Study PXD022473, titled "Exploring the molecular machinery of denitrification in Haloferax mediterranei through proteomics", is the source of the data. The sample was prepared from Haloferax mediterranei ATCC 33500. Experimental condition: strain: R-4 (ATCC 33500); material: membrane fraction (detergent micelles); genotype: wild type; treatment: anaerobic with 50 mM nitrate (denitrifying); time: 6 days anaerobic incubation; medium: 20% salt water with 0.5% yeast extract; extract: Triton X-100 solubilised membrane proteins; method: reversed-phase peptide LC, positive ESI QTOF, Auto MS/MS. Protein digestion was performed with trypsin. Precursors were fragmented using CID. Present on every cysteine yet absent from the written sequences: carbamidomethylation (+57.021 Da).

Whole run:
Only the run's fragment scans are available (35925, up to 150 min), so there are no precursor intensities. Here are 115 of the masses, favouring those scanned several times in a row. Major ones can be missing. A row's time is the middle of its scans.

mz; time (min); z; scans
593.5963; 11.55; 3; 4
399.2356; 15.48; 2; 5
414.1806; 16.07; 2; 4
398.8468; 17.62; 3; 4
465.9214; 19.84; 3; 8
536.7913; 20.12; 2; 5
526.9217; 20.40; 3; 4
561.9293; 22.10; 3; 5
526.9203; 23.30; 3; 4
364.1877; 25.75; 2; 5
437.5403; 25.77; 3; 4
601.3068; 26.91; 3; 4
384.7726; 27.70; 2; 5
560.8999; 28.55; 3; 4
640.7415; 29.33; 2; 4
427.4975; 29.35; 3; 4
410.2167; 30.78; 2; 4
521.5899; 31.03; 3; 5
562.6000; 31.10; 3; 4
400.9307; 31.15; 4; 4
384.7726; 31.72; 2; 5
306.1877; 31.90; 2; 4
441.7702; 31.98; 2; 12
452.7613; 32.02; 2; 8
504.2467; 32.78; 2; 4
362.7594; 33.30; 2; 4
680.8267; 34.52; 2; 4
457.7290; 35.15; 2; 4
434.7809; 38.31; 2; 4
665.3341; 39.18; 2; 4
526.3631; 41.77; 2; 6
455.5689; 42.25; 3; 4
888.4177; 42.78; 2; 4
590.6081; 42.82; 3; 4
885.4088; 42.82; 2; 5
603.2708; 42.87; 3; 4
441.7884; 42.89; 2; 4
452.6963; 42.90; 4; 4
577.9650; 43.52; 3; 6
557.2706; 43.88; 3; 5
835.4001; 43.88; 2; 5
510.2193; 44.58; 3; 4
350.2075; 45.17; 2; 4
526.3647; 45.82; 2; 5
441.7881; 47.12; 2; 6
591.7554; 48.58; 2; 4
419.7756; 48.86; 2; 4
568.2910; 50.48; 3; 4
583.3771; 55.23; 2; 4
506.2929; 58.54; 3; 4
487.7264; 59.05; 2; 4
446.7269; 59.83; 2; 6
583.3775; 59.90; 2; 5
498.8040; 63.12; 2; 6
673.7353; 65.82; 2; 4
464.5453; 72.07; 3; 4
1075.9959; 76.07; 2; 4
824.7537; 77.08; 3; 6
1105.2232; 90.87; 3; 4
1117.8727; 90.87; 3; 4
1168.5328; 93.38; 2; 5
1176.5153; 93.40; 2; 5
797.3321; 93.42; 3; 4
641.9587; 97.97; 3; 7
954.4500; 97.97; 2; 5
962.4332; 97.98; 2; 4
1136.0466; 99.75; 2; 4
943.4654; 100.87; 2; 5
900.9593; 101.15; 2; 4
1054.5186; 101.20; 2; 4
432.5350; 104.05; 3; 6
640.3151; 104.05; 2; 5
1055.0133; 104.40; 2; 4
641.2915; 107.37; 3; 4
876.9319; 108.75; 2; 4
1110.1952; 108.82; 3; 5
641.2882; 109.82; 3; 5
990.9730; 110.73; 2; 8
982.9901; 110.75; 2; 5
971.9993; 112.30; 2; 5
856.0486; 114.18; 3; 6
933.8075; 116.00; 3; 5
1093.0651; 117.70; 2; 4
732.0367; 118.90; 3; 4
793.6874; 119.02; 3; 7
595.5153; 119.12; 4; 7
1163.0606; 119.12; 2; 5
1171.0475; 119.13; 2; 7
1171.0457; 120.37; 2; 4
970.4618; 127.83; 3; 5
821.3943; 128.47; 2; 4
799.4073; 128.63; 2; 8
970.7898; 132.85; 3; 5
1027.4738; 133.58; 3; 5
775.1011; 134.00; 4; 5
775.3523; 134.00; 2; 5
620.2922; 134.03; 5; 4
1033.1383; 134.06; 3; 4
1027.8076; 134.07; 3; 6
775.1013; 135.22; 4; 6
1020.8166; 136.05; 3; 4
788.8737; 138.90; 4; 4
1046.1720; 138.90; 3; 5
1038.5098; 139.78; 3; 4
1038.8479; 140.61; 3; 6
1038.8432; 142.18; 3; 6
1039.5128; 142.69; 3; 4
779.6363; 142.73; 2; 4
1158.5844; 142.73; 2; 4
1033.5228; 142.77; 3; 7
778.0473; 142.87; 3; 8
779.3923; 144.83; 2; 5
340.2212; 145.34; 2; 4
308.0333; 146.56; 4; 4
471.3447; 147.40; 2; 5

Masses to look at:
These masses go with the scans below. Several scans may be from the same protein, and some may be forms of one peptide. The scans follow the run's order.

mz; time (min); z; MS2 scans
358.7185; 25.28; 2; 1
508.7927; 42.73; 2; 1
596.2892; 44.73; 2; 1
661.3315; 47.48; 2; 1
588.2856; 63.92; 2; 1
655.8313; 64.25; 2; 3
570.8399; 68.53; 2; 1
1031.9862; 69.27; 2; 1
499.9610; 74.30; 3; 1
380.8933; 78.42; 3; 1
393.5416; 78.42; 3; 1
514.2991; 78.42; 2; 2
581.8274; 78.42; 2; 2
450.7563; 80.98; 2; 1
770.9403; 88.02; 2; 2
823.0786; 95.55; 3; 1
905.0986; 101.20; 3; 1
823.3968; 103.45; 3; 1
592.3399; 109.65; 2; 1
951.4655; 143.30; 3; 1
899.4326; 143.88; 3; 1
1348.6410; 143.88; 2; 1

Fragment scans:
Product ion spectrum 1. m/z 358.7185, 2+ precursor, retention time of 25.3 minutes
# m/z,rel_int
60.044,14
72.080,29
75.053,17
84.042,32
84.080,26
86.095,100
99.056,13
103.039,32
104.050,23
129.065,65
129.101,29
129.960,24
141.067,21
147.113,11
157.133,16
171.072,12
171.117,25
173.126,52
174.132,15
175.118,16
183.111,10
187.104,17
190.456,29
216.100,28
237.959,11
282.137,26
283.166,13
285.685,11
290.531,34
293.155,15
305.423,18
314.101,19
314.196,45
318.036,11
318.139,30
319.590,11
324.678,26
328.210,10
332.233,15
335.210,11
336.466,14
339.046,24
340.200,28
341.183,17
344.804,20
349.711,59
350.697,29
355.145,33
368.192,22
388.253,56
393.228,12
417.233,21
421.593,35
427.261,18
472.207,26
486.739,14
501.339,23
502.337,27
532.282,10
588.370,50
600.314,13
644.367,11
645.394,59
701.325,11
Peak identities: 60.04 is imm. S, 84.08 is imm. K-NH3, 86.10 is imm. L/I, 129.07 is b2, 129.10 is y1-H2O, 147.11 is y1, 216.10 is b3, 285.69 is y6-H2O(2+), 314.20 is y7-H2O(2+), 349.71 is parent-H2O(2+), 368.19 is b5-H2O, 388.25 is y4, 501.34 is y5, 588.37 is y6, 645.39 is y7
Ranked matches: {"AGSLGALK": 0.98}

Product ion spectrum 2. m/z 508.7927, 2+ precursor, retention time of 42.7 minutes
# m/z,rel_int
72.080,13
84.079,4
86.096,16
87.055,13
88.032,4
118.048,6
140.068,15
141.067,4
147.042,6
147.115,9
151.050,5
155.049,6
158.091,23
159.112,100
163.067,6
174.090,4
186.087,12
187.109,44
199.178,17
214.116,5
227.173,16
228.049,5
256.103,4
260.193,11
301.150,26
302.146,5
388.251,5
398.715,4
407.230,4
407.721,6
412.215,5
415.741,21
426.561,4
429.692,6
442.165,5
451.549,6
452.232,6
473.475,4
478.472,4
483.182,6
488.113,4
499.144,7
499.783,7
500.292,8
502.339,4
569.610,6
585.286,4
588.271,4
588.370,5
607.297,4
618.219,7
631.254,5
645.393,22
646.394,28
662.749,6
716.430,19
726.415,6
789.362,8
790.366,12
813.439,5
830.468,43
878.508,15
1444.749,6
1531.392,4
Against scan 1, the neutral mass is about 300.15 Da heavier. Recurring here: scan 1's y1, y4, y6 and y7.
Peak identities: 72.08 is imm. V, 86.10 is imm. L/I, 87.06 is imm. N, 147.12 is y1, 158.09 is int(NA-CO), 159.11 is a2, 186.09 is int(NA), 187.11 is b2, 260.19 is y2, 301.15 is b3, 388.25 is y4, 407.23 is y9-NH3(2+), 415.74 is y9(2+), 499.78 is parent-H2O(2+), 588.37 is y6, 645.39 is y7, 716.43 is y8, 813.44 is y9-NH3, 830.47 is y9
Ranked matches: {"SVNAGSLGALK": 0.99}

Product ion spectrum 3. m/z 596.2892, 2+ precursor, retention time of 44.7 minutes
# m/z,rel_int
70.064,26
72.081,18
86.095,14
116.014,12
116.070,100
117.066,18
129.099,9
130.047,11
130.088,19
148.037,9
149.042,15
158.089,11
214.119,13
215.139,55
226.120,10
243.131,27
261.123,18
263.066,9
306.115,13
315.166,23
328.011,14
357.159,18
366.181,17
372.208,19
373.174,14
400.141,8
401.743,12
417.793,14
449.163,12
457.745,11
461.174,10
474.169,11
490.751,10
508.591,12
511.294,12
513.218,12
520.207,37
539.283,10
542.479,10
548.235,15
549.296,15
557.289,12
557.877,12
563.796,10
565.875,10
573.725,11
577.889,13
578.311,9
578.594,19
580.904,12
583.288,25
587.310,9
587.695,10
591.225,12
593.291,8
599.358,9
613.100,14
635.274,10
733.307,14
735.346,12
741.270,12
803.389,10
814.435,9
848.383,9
Peak identities: 70.06 is imm. P, 72.08 is imm. V, 86.10 is imm. L/I, 116.07 is y1, 214.12 is int(GGV), 215.14 is a2, 243.13 is b2, 315.17 is int(TGGV), 449.16 is y4, 539.28 is b6-H2O, 548.24 is y5, 557.29 is b6, 635.27 is y6, 814.44 is b9, 848.38 is y9
Ranked matches: {"EITGGVSVADM(+15.99)P": 0.90}

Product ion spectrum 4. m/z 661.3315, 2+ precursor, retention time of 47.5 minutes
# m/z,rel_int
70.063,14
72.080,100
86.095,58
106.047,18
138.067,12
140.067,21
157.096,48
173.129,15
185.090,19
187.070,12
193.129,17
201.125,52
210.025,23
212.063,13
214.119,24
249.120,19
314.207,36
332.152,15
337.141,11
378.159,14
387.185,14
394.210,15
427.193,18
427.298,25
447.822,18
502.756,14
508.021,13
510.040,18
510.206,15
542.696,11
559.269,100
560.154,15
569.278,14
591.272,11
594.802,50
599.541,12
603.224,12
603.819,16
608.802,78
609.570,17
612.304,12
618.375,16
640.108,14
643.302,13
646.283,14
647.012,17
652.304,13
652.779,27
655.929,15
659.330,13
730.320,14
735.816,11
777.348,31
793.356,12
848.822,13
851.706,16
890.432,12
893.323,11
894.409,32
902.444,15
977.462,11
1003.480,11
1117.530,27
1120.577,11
Peak identities: no ion series assigned
Ranked matches: unknown

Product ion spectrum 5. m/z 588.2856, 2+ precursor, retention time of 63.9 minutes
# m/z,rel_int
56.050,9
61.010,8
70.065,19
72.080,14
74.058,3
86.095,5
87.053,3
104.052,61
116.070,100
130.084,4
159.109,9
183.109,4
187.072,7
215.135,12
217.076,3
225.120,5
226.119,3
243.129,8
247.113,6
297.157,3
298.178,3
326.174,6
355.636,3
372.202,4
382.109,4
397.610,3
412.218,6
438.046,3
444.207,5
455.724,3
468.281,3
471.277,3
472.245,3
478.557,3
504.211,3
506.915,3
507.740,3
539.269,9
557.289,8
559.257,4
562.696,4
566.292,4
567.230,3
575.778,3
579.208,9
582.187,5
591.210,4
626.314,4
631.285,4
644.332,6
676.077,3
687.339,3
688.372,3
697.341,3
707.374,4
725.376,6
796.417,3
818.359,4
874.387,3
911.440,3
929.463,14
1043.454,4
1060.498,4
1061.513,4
Compared with scan 3, the neutral mass is about 16.01 Da lighter. Recurring here: scan 3's b2, b6 and y1.
Peak identities: 70.07 is imm. P, 72.08 is imm. V, 86.10 is imm. L/I, 104.05 is imm. M, 116.07 is y1, 187.07 is int(AD), 215.14 is a2, 225.12 is b2-H2O, 243.13 is b2, 247.11 is y2, 326.17 is b3-H2O, 557.29 is b6, 626.31 is b7-H2O, 644.33 is b7, 725.38 is b8-H2O, 796.42 is b9-H2O, 911.44 is b10-H2O, 929.46 is b10, 1060.50 is b11
Ranked matches: {"EITGGVSVADMP": 0.70}

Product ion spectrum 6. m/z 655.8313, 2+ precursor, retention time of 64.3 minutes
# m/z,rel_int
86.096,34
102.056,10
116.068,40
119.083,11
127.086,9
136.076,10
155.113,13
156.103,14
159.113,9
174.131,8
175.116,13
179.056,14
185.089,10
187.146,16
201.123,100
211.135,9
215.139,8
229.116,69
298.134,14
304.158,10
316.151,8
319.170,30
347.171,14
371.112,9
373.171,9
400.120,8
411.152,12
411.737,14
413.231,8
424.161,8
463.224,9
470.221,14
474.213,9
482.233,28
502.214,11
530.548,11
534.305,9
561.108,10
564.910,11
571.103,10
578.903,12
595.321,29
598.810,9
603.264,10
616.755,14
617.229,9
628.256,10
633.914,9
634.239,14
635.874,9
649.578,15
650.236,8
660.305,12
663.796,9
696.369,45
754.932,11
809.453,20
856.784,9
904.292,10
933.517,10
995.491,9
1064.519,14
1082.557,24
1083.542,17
Peak identities: 86.10 is imm. L/I, 102.06 is imm. E, 136.08 is imm. Y, 175.12 is y1, 187.15 is int(LT-CO), 201.12 is a2, 215.14 is int(LT), 229.12 is b2, 298.13 is b3-H2O, 316.15 is b3, 319.17 is y3, 373.17 is b4, 482.23 is y4, 502.21 is b5, 595.32 is y5, 696.37 is y6, 809.45 is y7, 1064.52 is y10-H2O, 1082.56 is y10
Ranked matches: {"DLSGELTLYSGR": 0.99}

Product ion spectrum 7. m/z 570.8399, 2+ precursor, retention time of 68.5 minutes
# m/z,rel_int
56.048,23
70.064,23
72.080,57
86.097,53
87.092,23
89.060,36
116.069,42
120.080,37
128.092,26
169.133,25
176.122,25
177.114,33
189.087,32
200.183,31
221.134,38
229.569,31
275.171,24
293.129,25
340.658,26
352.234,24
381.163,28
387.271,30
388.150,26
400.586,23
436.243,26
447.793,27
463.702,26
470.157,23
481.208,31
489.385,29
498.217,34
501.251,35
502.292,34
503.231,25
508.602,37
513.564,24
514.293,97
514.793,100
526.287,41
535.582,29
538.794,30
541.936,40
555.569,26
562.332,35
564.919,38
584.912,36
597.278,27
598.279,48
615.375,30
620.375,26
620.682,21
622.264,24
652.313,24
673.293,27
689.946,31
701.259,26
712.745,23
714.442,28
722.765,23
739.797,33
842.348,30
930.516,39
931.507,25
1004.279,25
Peak identities: 70.06 is imm. P, 72.08 is imm. V, 86.10 is imm. L/I, 387.27 is y3, 502.29 is y4, 514.29 is y9(2+), 514.79 is y9(2+) iso1, 526.29 is b5, 615.38 is y5, 714.44 is y6, 930.52 is y8
Ranked matches: {"LPSEVLDLVR": 0.99}

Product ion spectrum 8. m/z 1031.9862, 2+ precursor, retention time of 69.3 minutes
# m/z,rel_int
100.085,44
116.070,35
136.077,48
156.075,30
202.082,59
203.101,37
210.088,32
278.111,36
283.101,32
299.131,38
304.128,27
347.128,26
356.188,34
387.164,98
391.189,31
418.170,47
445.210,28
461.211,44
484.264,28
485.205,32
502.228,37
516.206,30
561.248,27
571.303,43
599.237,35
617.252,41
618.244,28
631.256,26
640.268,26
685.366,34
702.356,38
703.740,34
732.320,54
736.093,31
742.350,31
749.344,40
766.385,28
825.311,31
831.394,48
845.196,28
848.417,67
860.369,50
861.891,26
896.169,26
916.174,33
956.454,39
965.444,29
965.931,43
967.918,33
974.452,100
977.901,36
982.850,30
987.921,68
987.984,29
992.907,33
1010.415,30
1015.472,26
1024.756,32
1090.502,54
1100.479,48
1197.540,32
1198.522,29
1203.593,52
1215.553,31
Peak identities: 116.07 is y1, 136.08 is imm. Y, 203.10 is y2, 278.11 is b2, 299.13 is y3-H2O, 347.13 is b3-H2O, 418.17 is b4-H2O, 445.21 is y4, 485.21 is y5-NH3, 502.23 is y5, 618.24 is b6-H2O, 631.26 is y6, 732.32 is y7, 749.34 is b7, 831.39 is b8-NH3, 848.42 is b8, 860.37 is y8, 1090.50 is b10, 1197.54 is y11-H2O, 1198.52 is y11-NH3, 1203.59 is b11, 1215.55 is y11
Ranked matches: {"YNSAAELVNQIQTEGQNSP": 0.99}

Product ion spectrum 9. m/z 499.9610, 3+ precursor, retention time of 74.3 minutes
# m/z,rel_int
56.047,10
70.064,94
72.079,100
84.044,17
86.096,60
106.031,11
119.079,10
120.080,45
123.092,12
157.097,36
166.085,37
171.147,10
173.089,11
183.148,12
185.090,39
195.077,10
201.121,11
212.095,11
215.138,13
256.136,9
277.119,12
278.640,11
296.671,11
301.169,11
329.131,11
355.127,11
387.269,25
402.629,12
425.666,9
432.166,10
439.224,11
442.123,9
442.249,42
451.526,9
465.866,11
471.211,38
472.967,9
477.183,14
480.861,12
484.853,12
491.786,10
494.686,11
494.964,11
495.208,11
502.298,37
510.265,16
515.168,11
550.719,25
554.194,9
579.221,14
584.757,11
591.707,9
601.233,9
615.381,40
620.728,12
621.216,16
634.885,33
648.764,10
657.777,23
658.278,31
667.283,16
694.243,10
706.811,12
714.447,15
Against scan 7, this peptide measures about 357.20 Da heavier. Recurring here: that scan's y3, y4, y5 and y6.
Peak identities: 70.06 is imm. P, 72.08 is imm. V, 84.04 is imm. E-H2O, 86.10 is imm. L/I, 387.27 is y3, 442.25 is b8(2+), 502.30 is y4, 615.38 is y5, 634.89 is y11(2+), 714.45 is y6
Ranked matches: {"TQKLPSEVLDLVR": 0.90}

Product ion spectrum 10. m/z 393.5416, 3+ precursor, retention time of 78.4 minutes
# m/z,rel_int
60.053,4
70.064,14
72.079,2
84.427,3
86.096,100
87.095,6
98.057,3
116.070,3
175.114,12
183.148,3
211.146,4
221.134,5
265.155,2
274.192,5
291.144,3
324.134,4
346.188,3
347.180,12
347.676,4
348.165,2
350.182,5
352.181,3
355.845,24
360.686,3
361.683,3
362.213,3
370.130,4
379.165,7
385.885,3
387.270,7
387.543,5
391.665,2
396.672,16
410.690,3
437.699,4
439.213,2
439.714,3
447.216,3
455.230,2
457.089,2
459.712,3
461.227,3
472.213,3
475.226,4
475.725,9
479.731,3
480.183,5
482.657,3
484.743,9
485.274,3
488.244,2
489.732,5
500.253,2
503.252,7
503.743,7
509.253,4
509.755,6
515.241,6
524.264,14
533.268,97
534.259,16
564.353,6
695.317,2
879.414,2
Peak identities: no ion series assigned
Ranked matches: no peptide assigned

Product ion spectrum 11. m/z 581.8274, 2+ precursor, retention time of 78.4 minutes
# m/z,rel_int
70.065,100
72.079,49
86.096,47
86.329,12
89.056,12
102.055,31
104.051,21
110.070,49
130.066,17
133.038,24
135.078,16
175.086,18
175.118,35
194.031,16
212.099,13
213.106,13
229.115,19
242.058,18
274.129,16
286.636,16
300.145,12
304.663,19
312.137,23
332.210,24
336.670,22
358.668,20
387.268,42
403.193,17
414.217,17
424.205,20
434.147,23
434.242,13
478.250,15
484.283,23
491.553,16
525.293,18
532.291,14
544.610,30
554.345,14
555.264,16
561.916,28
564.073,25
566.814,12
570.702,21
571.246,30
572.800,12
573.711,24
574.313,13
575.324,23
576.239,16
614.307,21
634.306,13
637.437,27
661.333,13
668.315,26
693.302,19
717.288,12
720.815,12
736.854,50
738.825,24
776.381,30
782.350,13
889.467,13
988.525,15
Peak identities: no ion series assigned
Ranked matches: no confident match

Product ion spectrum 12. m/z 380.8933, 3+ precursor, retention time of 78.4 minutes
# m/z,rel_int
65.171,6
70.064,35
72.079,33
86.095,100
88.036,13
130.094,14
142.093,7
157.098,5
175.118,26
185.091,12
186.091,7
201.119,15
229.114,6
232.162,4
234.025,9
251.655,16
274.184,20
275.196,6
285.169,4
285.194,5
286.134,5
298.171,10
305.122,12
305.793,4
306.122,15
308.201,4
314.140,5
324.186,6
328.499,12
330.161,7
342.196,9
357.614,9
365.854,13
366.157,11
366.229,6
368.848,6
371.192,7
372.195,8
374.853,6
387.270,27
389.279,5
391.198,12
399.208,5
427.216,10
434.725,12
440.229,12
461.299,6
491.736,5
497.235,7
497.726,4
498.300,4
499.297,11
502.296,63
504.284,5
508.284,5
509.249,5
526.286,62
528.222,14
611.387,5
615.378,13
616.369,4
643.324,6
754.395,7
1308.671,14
The same neutral mass as scan 7, in a different charge state, but 10 min later. The peaks in common include scan 7's b5, y3, y4 and y5.
Peak identities: 70.06 is imm. P, 72.08 is imm. V, 86.10 is imm. L/I, 157.10 is int(PS-CO), 175.12 is y1, 185.09 is int(PS), 251.66 is y4(2+), 274.18 is y2, 298.17 is b3, 387.27 is y3, 427.22 is b4, 502.30 is y4, 526.29 is b5, 615.38 is y5, 754.40 is b7
Ranked matches: {"LPSEVLDLVR": 0.99}

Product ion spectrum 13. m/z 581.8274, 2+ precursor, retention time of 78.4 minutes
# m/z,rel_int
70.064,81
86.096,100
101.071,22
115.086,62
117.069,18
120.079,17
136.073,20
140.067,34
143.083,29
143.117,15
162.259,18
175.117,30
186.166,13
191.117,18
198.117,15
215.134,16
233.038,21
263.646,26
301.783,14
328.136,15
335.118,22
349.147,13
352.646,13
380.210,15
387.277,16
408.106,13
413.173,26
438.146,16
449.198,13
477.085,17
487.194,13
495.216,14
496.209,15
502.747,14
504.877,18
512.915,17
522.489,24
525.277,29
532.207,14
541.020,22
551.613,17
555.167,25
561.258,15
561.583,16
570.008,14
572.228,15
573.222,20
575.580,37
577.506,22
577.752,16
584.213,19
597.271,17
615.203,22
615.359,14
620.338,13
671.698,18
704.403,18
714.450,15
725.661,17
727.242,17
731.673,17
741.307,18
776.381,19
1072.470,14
Peak identities: no ion series assigned
Ranked matches: none found

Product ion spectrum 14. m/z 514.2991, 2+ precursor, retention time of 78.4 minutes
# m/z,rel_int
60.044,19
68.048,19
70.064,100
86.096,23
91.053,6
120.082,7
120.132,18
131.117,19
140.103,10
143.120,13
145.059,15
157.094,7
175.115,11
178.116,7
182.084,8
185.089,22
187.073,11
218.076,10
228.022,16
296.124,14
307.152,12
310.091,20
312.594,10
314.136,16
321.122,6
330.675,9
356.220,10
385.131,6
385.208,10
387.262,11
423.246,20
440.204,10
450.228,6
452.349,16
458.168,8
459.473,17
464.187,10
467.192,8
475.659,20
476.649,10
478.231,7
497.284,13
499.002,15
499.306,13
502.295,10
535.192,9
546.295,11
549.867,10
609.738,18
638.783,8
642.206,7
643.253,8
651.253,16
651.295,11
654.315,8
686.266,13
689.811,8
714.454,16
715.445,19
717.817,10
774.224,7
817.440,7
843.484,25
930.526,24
Compared with scan 7, this peptide measures about 113.08 Da lighter. Shared peaks include that scan's y4, y6 and y8.
Peak identities: 60.04 is imm. S, 70.06 is imm. P, 86.10 is imm. L/I, 157.09 is a2, 185.09 is b2, 296.12 is b3-H2O, 314.14 is b3, 502.30 is y4, 714.45 is y6, 843.48 is y7, 930.53 is y8
Ranked matches: {"PSEVLDLVR": 0.90}

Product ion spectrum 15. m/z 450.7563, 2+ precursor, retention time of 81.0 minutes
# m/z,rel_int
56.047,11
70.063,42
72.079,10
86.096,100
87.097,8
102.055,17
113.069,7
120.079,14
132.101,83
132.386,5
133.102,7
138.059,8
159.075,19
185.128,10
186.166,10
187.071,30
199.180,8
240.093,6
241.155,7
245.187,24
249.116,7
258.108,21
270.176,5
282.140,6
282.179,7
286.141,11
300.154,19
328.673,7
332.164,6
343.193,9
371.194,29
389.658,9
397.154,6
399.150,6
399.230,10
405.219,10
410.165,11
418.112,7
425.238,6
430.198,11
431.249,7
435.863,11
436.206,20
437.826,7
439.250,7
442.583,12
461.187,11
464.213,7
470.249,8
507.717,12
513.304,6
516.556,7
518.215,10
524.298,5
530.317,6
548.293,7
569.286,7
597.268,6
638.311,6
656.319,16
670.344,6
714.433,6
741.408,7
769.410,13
Peak identities: 72.08 is imm. V, 86.10 is imm. L/I, 102.06 is imm. E, 132.10 is y1, 133.10 is y1 iso1, 159.08 is a2, 185.13 is int(AL), 187.07 is b2, 245.19 is y2, 258.11 is b3, 286.14 is int(VGE), 300.15 is int(GEL), 371.19 is b4, 431.25 is y4, 530.32 is y5, 638.31 is b7-H2O, 656.32 is b7, 714.43 is y7, 741.41 is a8, 769.41 is b8
Ranked matches: {"GEALVGELI": 0.98}

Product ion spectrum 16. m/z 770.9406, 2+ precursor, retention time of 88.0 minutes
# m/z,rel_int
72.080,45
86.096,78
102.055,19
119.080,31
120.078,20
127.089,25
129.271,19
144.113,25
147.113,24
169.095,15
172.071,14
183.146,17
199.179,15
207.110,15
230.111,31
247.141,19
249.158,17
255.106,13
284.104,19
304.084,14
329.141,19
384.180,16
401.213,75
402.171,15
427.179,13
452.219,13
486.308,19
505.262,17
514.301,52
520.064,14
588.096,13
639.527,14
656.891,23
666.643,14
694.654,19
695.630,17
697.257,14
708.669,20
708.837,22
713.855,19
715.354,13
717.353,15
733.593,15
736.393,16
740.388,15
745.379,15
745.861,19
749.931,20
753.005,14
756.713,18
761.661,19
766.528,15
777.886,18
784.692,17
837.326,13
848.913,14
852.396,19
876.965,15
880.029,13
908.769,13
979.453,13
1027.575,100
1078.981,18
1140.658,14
Peak identities: no ion series assigned
Ranked matches: no confident match

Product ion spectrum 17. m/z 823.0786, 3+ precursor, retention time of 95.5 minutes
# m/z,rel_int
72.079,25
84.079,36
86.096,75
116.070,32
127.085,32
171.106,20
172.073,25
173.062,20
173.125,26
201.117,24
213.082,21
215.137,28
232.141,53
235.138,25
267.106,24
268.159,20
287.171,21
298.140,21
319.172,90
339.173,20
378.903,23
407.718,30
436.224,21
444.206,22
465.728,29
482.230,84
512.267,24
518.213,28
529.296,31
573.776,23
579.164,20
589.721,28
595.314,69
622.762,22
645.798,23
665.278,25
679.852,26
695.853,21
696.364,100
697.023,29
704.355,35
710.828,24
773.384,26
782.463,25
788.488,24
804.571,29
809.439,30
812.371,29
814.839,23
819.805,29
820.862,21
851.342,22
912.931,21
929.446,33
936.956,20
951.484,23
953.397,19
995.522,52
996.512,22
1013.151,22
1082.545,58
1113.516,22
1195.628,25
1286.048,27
Compared with scan 6, this peptide measures about 1156.57 Da heavier. Shared peaks include that scan's y3, y4, y5, y6, y7 and y10.
Peak identities: 72.08 is imm. V, 86.10 is imm. L/I, 215.14 is a2, 232.14 is y2, 319.17 is y3, 482.23 is y4, 595.31 is y5, 695.85 is y13-NH3(2+), 696.36 is y6, 704.36 is y13(2+), 809.44 is y7, 929.45 is b10, 995.52 is y9, 1082.55 is y10, 1195.63 is y11
Ranked matches: {"EITGGVSVADMPDLSGELTLYSGR": 0.90}

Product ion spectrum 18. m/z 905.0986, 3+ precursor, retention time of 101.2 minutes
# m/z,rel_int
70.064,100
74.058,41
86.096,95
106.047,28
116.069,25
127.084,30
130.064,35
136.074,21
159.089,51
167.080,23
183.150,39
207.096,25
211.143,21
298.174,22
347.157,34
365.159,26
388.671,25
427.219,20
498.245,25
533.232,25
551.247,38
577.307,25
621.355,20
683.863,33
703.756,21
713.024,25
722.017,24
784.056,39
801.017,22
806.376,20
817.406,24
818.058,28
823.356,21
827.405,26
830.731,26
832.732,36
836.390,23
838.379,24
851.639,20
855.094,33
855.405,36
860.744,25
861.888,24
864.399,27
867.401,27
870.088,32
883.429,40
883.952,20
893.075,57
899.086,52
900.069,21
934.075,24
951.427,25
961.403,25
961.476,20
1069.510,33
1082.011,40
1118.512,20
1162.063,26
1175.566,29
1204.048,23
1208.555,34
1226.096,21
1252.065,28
Peak identities: 70.06 is imm. P, 86.10 is imm. L/I, 159.09 is imm. W, 183.15 is a2, 207.10 is y2, 211.14 is b2, 298.17 is b3, 347.16 is y4-H2O, 365.16 is y4, 427.22 is b4, 533.23 is y5-H2O, 551.25 is y5, 621.36 is b6-H2O, 683.86 is b12(2+), 817.41 is b14-NH3(2+), 867.40 is y23(3+), 883.43 is b15(2+), 899.09 is parent-H2O(3+), 1082.01 is b19(2+), 1208.56 is y21(2+), 1252.07 is y22(2+)
Ranked matches: {"LPSEVLDLVRDEFHDPDGQWTGTS": 0.90}

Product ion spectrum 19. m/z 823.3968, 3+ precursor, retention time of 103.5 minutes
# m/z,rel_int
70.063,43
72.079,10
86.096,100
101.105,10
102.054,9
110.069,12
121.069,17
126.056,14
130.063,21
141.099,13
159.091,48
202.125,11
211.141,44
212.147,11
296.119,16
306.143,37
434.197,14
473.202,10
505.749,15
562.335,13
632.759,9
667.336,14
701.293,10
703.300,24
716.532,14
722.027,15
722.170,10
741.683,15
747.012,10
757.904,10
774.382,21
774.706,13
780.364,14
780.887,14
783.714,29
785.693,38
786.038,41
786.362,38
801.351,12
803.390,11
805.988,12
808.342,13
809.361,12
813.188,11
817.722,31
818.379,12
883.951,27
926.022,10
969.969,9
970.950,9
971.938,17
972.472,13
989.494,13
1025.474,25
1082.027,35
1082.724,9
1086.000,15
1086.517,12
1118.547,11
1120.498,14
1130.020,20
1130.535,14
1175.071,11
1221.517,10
Compared with scan 18, the neutral mass is about 245.11 Da lighter. The peaks in common include scan 18's b2 and b19(2+). Moved by the same mass, divided by the ion's charge: that scan's y5 to 306.14 (y2 here), y21(2+) to 1086.00 (y18(2+) here), y23(3+) to 785.69 (y20(3+) here).
Peak identities: 70.06 is imm. P, 72.08 is imm. V, 86.10 is imm. L/I, 102.05 is y1-H2O, 110.07 is imm. H, 159.09 is imm. W, 211.14 is b2, 212.15 is b2 iso1, 306.14 is y2, 434.20 is y3, 703.30 is y6, 785.69 is y20(3+), 801.35 is y13(2+), 817.72 is parent-NH3(3+), 971.94 is y16(2+), 989.49 is b17(2+), 1082.03 is b19(2+), 1086.00 is y18(2+), 1120.50 is y19-H2O(2+), 1175.07 is b20(2+)
Ranked matches: {"LPSEVLDLVRDEFHDPDGQWT": 0.85}

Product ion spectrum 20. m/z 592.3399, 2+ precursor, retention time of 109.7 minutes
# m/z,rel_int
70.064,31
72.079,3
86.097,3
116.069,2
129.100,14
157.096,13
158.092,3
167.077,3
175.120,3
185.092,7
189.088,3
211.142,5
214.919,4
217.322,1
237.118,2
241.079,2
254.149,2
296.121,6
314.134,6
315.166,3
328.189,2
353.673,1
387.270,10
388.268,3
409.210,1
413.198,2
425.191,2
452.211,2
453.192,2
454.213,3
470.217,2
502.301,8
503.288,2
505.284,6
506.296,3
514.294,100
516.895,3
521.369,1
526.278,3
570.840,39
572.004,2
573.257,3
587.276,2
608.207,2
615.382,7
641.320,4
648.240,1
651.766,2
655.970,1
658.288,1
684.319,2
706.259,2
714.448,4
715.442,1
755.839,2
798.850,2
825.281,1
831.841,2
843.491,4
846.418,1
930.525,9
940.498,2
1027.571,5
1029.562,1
Against scan 7, the neutral mass is about 43.00 Da heavier. The peaks in common include scan 7's y3, y4, y5, y6, y8 and y9(2+).
Peak identities: 70.06 is imm. P, 72.08 is imm. V, 86.10 is imm. L/I, 129.10 is a1, 157.10 is b1, 158.09 is y1-NH3, 175.12 is y1, 185.09 is int(PS), 254.15 is b2, 296.12 is int(PSE-H2O), 314.13 is int(PSE), 387.27 is y3, 452.21 is b4-H2O, 470.22 is b4, 502.30 is y4, 505.28 is y9-H2O(2+), 514.29 is y9(2+), 615.38 is y5, 714.45 is y6, 843.49 is y7, 930.53 is y8, 1027.57 is y9
Ranked matches: {"(+43.01)-LPSEVLDLVR": 0.90}

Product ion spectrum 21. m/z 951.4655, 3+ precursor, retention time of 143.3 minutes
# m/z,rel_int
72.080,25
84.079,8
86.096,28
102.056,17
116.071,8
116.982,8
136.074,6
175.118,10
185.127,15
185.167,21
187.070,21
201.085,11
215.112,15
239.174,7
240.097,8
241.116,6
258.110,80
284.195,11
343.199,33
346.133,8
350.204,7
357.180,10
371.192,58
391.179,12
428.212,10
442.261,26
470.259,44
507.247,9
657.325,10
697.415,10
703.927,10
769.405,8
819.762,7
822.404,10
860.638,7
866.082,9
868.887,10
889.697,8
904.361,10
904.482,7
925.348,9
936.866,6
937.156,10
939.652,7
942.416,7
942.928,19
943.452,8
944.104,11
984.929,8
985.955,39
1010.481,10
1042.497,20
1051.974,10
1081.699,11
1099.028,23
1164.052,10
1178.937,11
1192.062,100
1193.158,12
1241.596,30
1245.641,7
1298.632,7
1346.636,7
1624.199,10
Compared with scan 15, this peptide measures about 1951.88 Da heavier. The peaks in common include scan 15's b2, b3, b4 and b8.
Peak identities: 72.08 is imm. V, 86.10 is imm. L/I, 102.06 is imm. E, 136.07 is imm. Y, 175.12 is y1, 185.13 is int(AL), 187.07 is b2, 201.09 is int(EA), 240.10 is b3-H2O, 258.11 is b3, 284.20 is int(ALV), 343.20 is a4, 371.19 is b4, 442.26 is a5, 470.26 is b5, 769.41 is b8, 985.96 is y15(2+), 1042.50 is y16(2+), 1099.03 is y17(2+), 1192.06 is y19(2+), 1241.60 is y20(2+), 1245.64 is b12-H2O
Ranked matches: {"GEALVGELISFFEDYYDDFTIRPR": 0.90}

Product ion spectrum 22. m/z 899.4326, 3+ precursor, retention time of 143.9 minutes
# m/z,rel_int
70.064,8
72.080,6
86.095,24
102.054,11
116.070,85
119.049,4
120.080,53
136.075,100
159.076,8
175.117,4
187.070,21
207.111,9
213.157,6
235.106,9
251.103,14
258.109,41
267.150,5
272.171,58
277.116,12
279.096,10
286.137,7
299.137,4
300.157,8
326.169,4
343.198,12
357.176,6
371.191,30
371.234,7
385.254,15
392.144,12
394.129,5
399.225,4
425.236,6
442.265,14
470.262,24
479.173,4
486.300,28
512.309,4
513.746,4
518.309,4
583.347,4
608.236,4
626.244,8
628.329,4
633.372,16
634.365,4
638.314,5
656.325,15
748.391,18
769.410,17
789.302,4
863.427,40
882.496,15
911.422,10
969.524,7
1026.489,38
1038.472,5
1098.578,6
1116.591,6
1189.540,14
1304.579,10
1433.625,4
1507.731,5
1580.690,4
Compared with scan 21, this peptide measures about 156.10 Da lighter. Shared peaks include scan 21's b2, b3, b4, b5 and b8.
Peak identities: 70.06 is imm. P, 72.08 is imm. V, 86.10 is imm. L/I, 102.05 is imm. E, 116.07 is y1, 120.08 is imm. F, 136.08 is imm. Y, 159.08 is a2, 187.07 is b2, 207.11 is int(SF-CO), 235.11 is int(SF), 251.10 is int(DY-CO), 258.11 is b3, 272.17 is y2, 277.12 is int(FE), 279.10 is int(DY), 286.14 is int(VGE), 300.16 is int(GEL), 343.20 is a4, 371.19 is b4, 385.25 is y3, 392.14 is int(FED), 399.23 is int(LVGE), 442.27 is a5, 470.26 is b5, 479.17 is int(DDFT), 486.30 is y4, 513.75 is y8(2+), 518.31 is int(FTIR), 628.33 is a7, 633.37 is y5, 638.31 is b7-H2O, 656.33 is b7, 748.39 is y6, 769.41 is b8, 863.43 is y7, 882.50 is b9, 969.52 is b10, 1026.49 is y8, 1098.58 is b11-H2O, 1116.59 is b11, 1189.54 is y9, 1304.58 is y10, 1433.63 is y11, 1507.73 is b14, 1580.69 is y12
Ranked matches: {"GEALVGELISFFEDYYDDFTIRP": 0.99}

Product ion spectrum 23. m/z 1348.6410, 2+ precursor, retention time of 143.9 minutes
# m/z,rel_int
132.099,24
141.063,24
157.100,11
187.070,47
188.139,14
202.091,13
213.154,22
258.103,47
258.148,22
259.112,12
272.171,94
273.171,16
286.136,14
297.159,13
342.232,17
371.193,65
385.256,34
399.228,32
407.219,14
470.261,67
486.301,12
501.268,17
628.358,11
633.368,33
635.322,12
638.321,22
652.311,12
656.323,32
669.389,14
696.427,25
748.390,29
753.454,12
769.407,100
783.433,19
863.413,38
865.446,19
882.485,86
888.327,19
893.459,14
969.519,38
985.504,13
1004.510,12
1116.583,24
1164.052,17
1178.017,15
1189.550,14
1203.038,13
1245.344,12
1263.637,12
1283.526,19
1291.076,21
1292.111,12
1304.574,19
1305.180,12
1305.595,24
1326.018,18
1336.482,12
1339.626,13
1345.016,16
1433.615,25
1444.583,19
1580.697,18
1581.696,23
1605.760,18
Same neutral mass as scan 22, at another charge and at about the same time. Recurring here: that scan's y4, y5, y6, y7, y9, y10, y11 and y12.
Peak identities: 187.07 is b2, 258.10 is b3, 272.17 is y2, 371.19 is b4, 385.26 is y3, 470.26 is b5, 486.30 is y4, 633.37 is y5, 638.32 is b7-H2O, 656.32 is b7, 748.39 is y6, 769.41 is b8, 863.41 is y7, 882.49 is b9, 969.52 is b10, 1116.58 is b11, 1189.55 is y9, 1263.64 is b12, 1304.57 is y10, 1339.63 is parent-H2O(2+), 1433.62 is y11, 1580.70 is y12, 1581.70 is y12 iso1
Ranked matches: {"GEALVGELISFFEDYYDDFTIRP": 0.99}

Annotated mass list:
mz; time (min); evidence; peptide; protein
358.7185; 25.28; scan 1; AGSLGALK; sfuA
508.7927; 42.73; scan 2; SVNAGSLGALK; sfuA
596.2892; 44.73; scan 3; EITGGVSVADM(+15.99)P; sfuA
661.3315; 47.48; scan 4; not assigned; -
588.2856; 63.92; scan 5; EITGGVSVADMP (uncertain); sfuA, if the peptide is right
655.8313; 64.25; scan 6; DLSGELTLYSGR; sfuA
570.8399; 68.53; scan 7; LPSEVLDLVR; sfuA
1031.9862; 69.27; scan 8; YNSAAELVNQIQTEGQNSP; sfuA
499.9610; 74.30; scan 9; TQKLPSEVLDLVR; sfuA
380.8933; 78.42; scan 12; LPSEVLDLVR; sfuA
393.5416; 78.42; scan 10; not assigned; -
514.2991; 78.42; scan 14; PSEVLDLVR; sfuA
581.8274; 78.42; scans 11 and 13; not assigned; -
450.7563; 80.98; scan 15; GEALVGELI; sfuA
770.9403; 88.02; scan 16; not assigned; -
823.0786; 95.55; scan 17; EITGGVSVADMPDLSGELTLYSGR; sfuA
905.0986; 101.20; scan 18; LPSEVLDLVRDEFHDPDGQWTGTS; sfuA
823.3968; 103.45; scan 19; LPSEVLDLVRDEFHDPDGQWT; sfuA
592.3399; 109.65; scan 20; (+43.01)-LPSEVLDLVR; sfuA
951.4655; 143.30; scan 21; GEALVGELISFFEDYYDDFTIRPR; sfuA
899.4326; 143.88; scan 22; GEALVGELISFFEDYYDDFTIRP; sfuA
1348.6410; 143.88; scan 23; GEALVGELISFFEDYYDDFTIRP; sfuA

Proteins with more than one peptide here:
- Scans 1, 2, 3, 6, 7, 8, 9, 12, 14, 15, 17, 18, 19, 20, 21, 22 and 23: 14 peptides of ABC-type iron(III) transport system,substrate-binding protein (sfuA, I3R5I9). These scans cover residues 64-130, 136-146 and 151-177 of its 387 residues. Scan 5 may belong here too.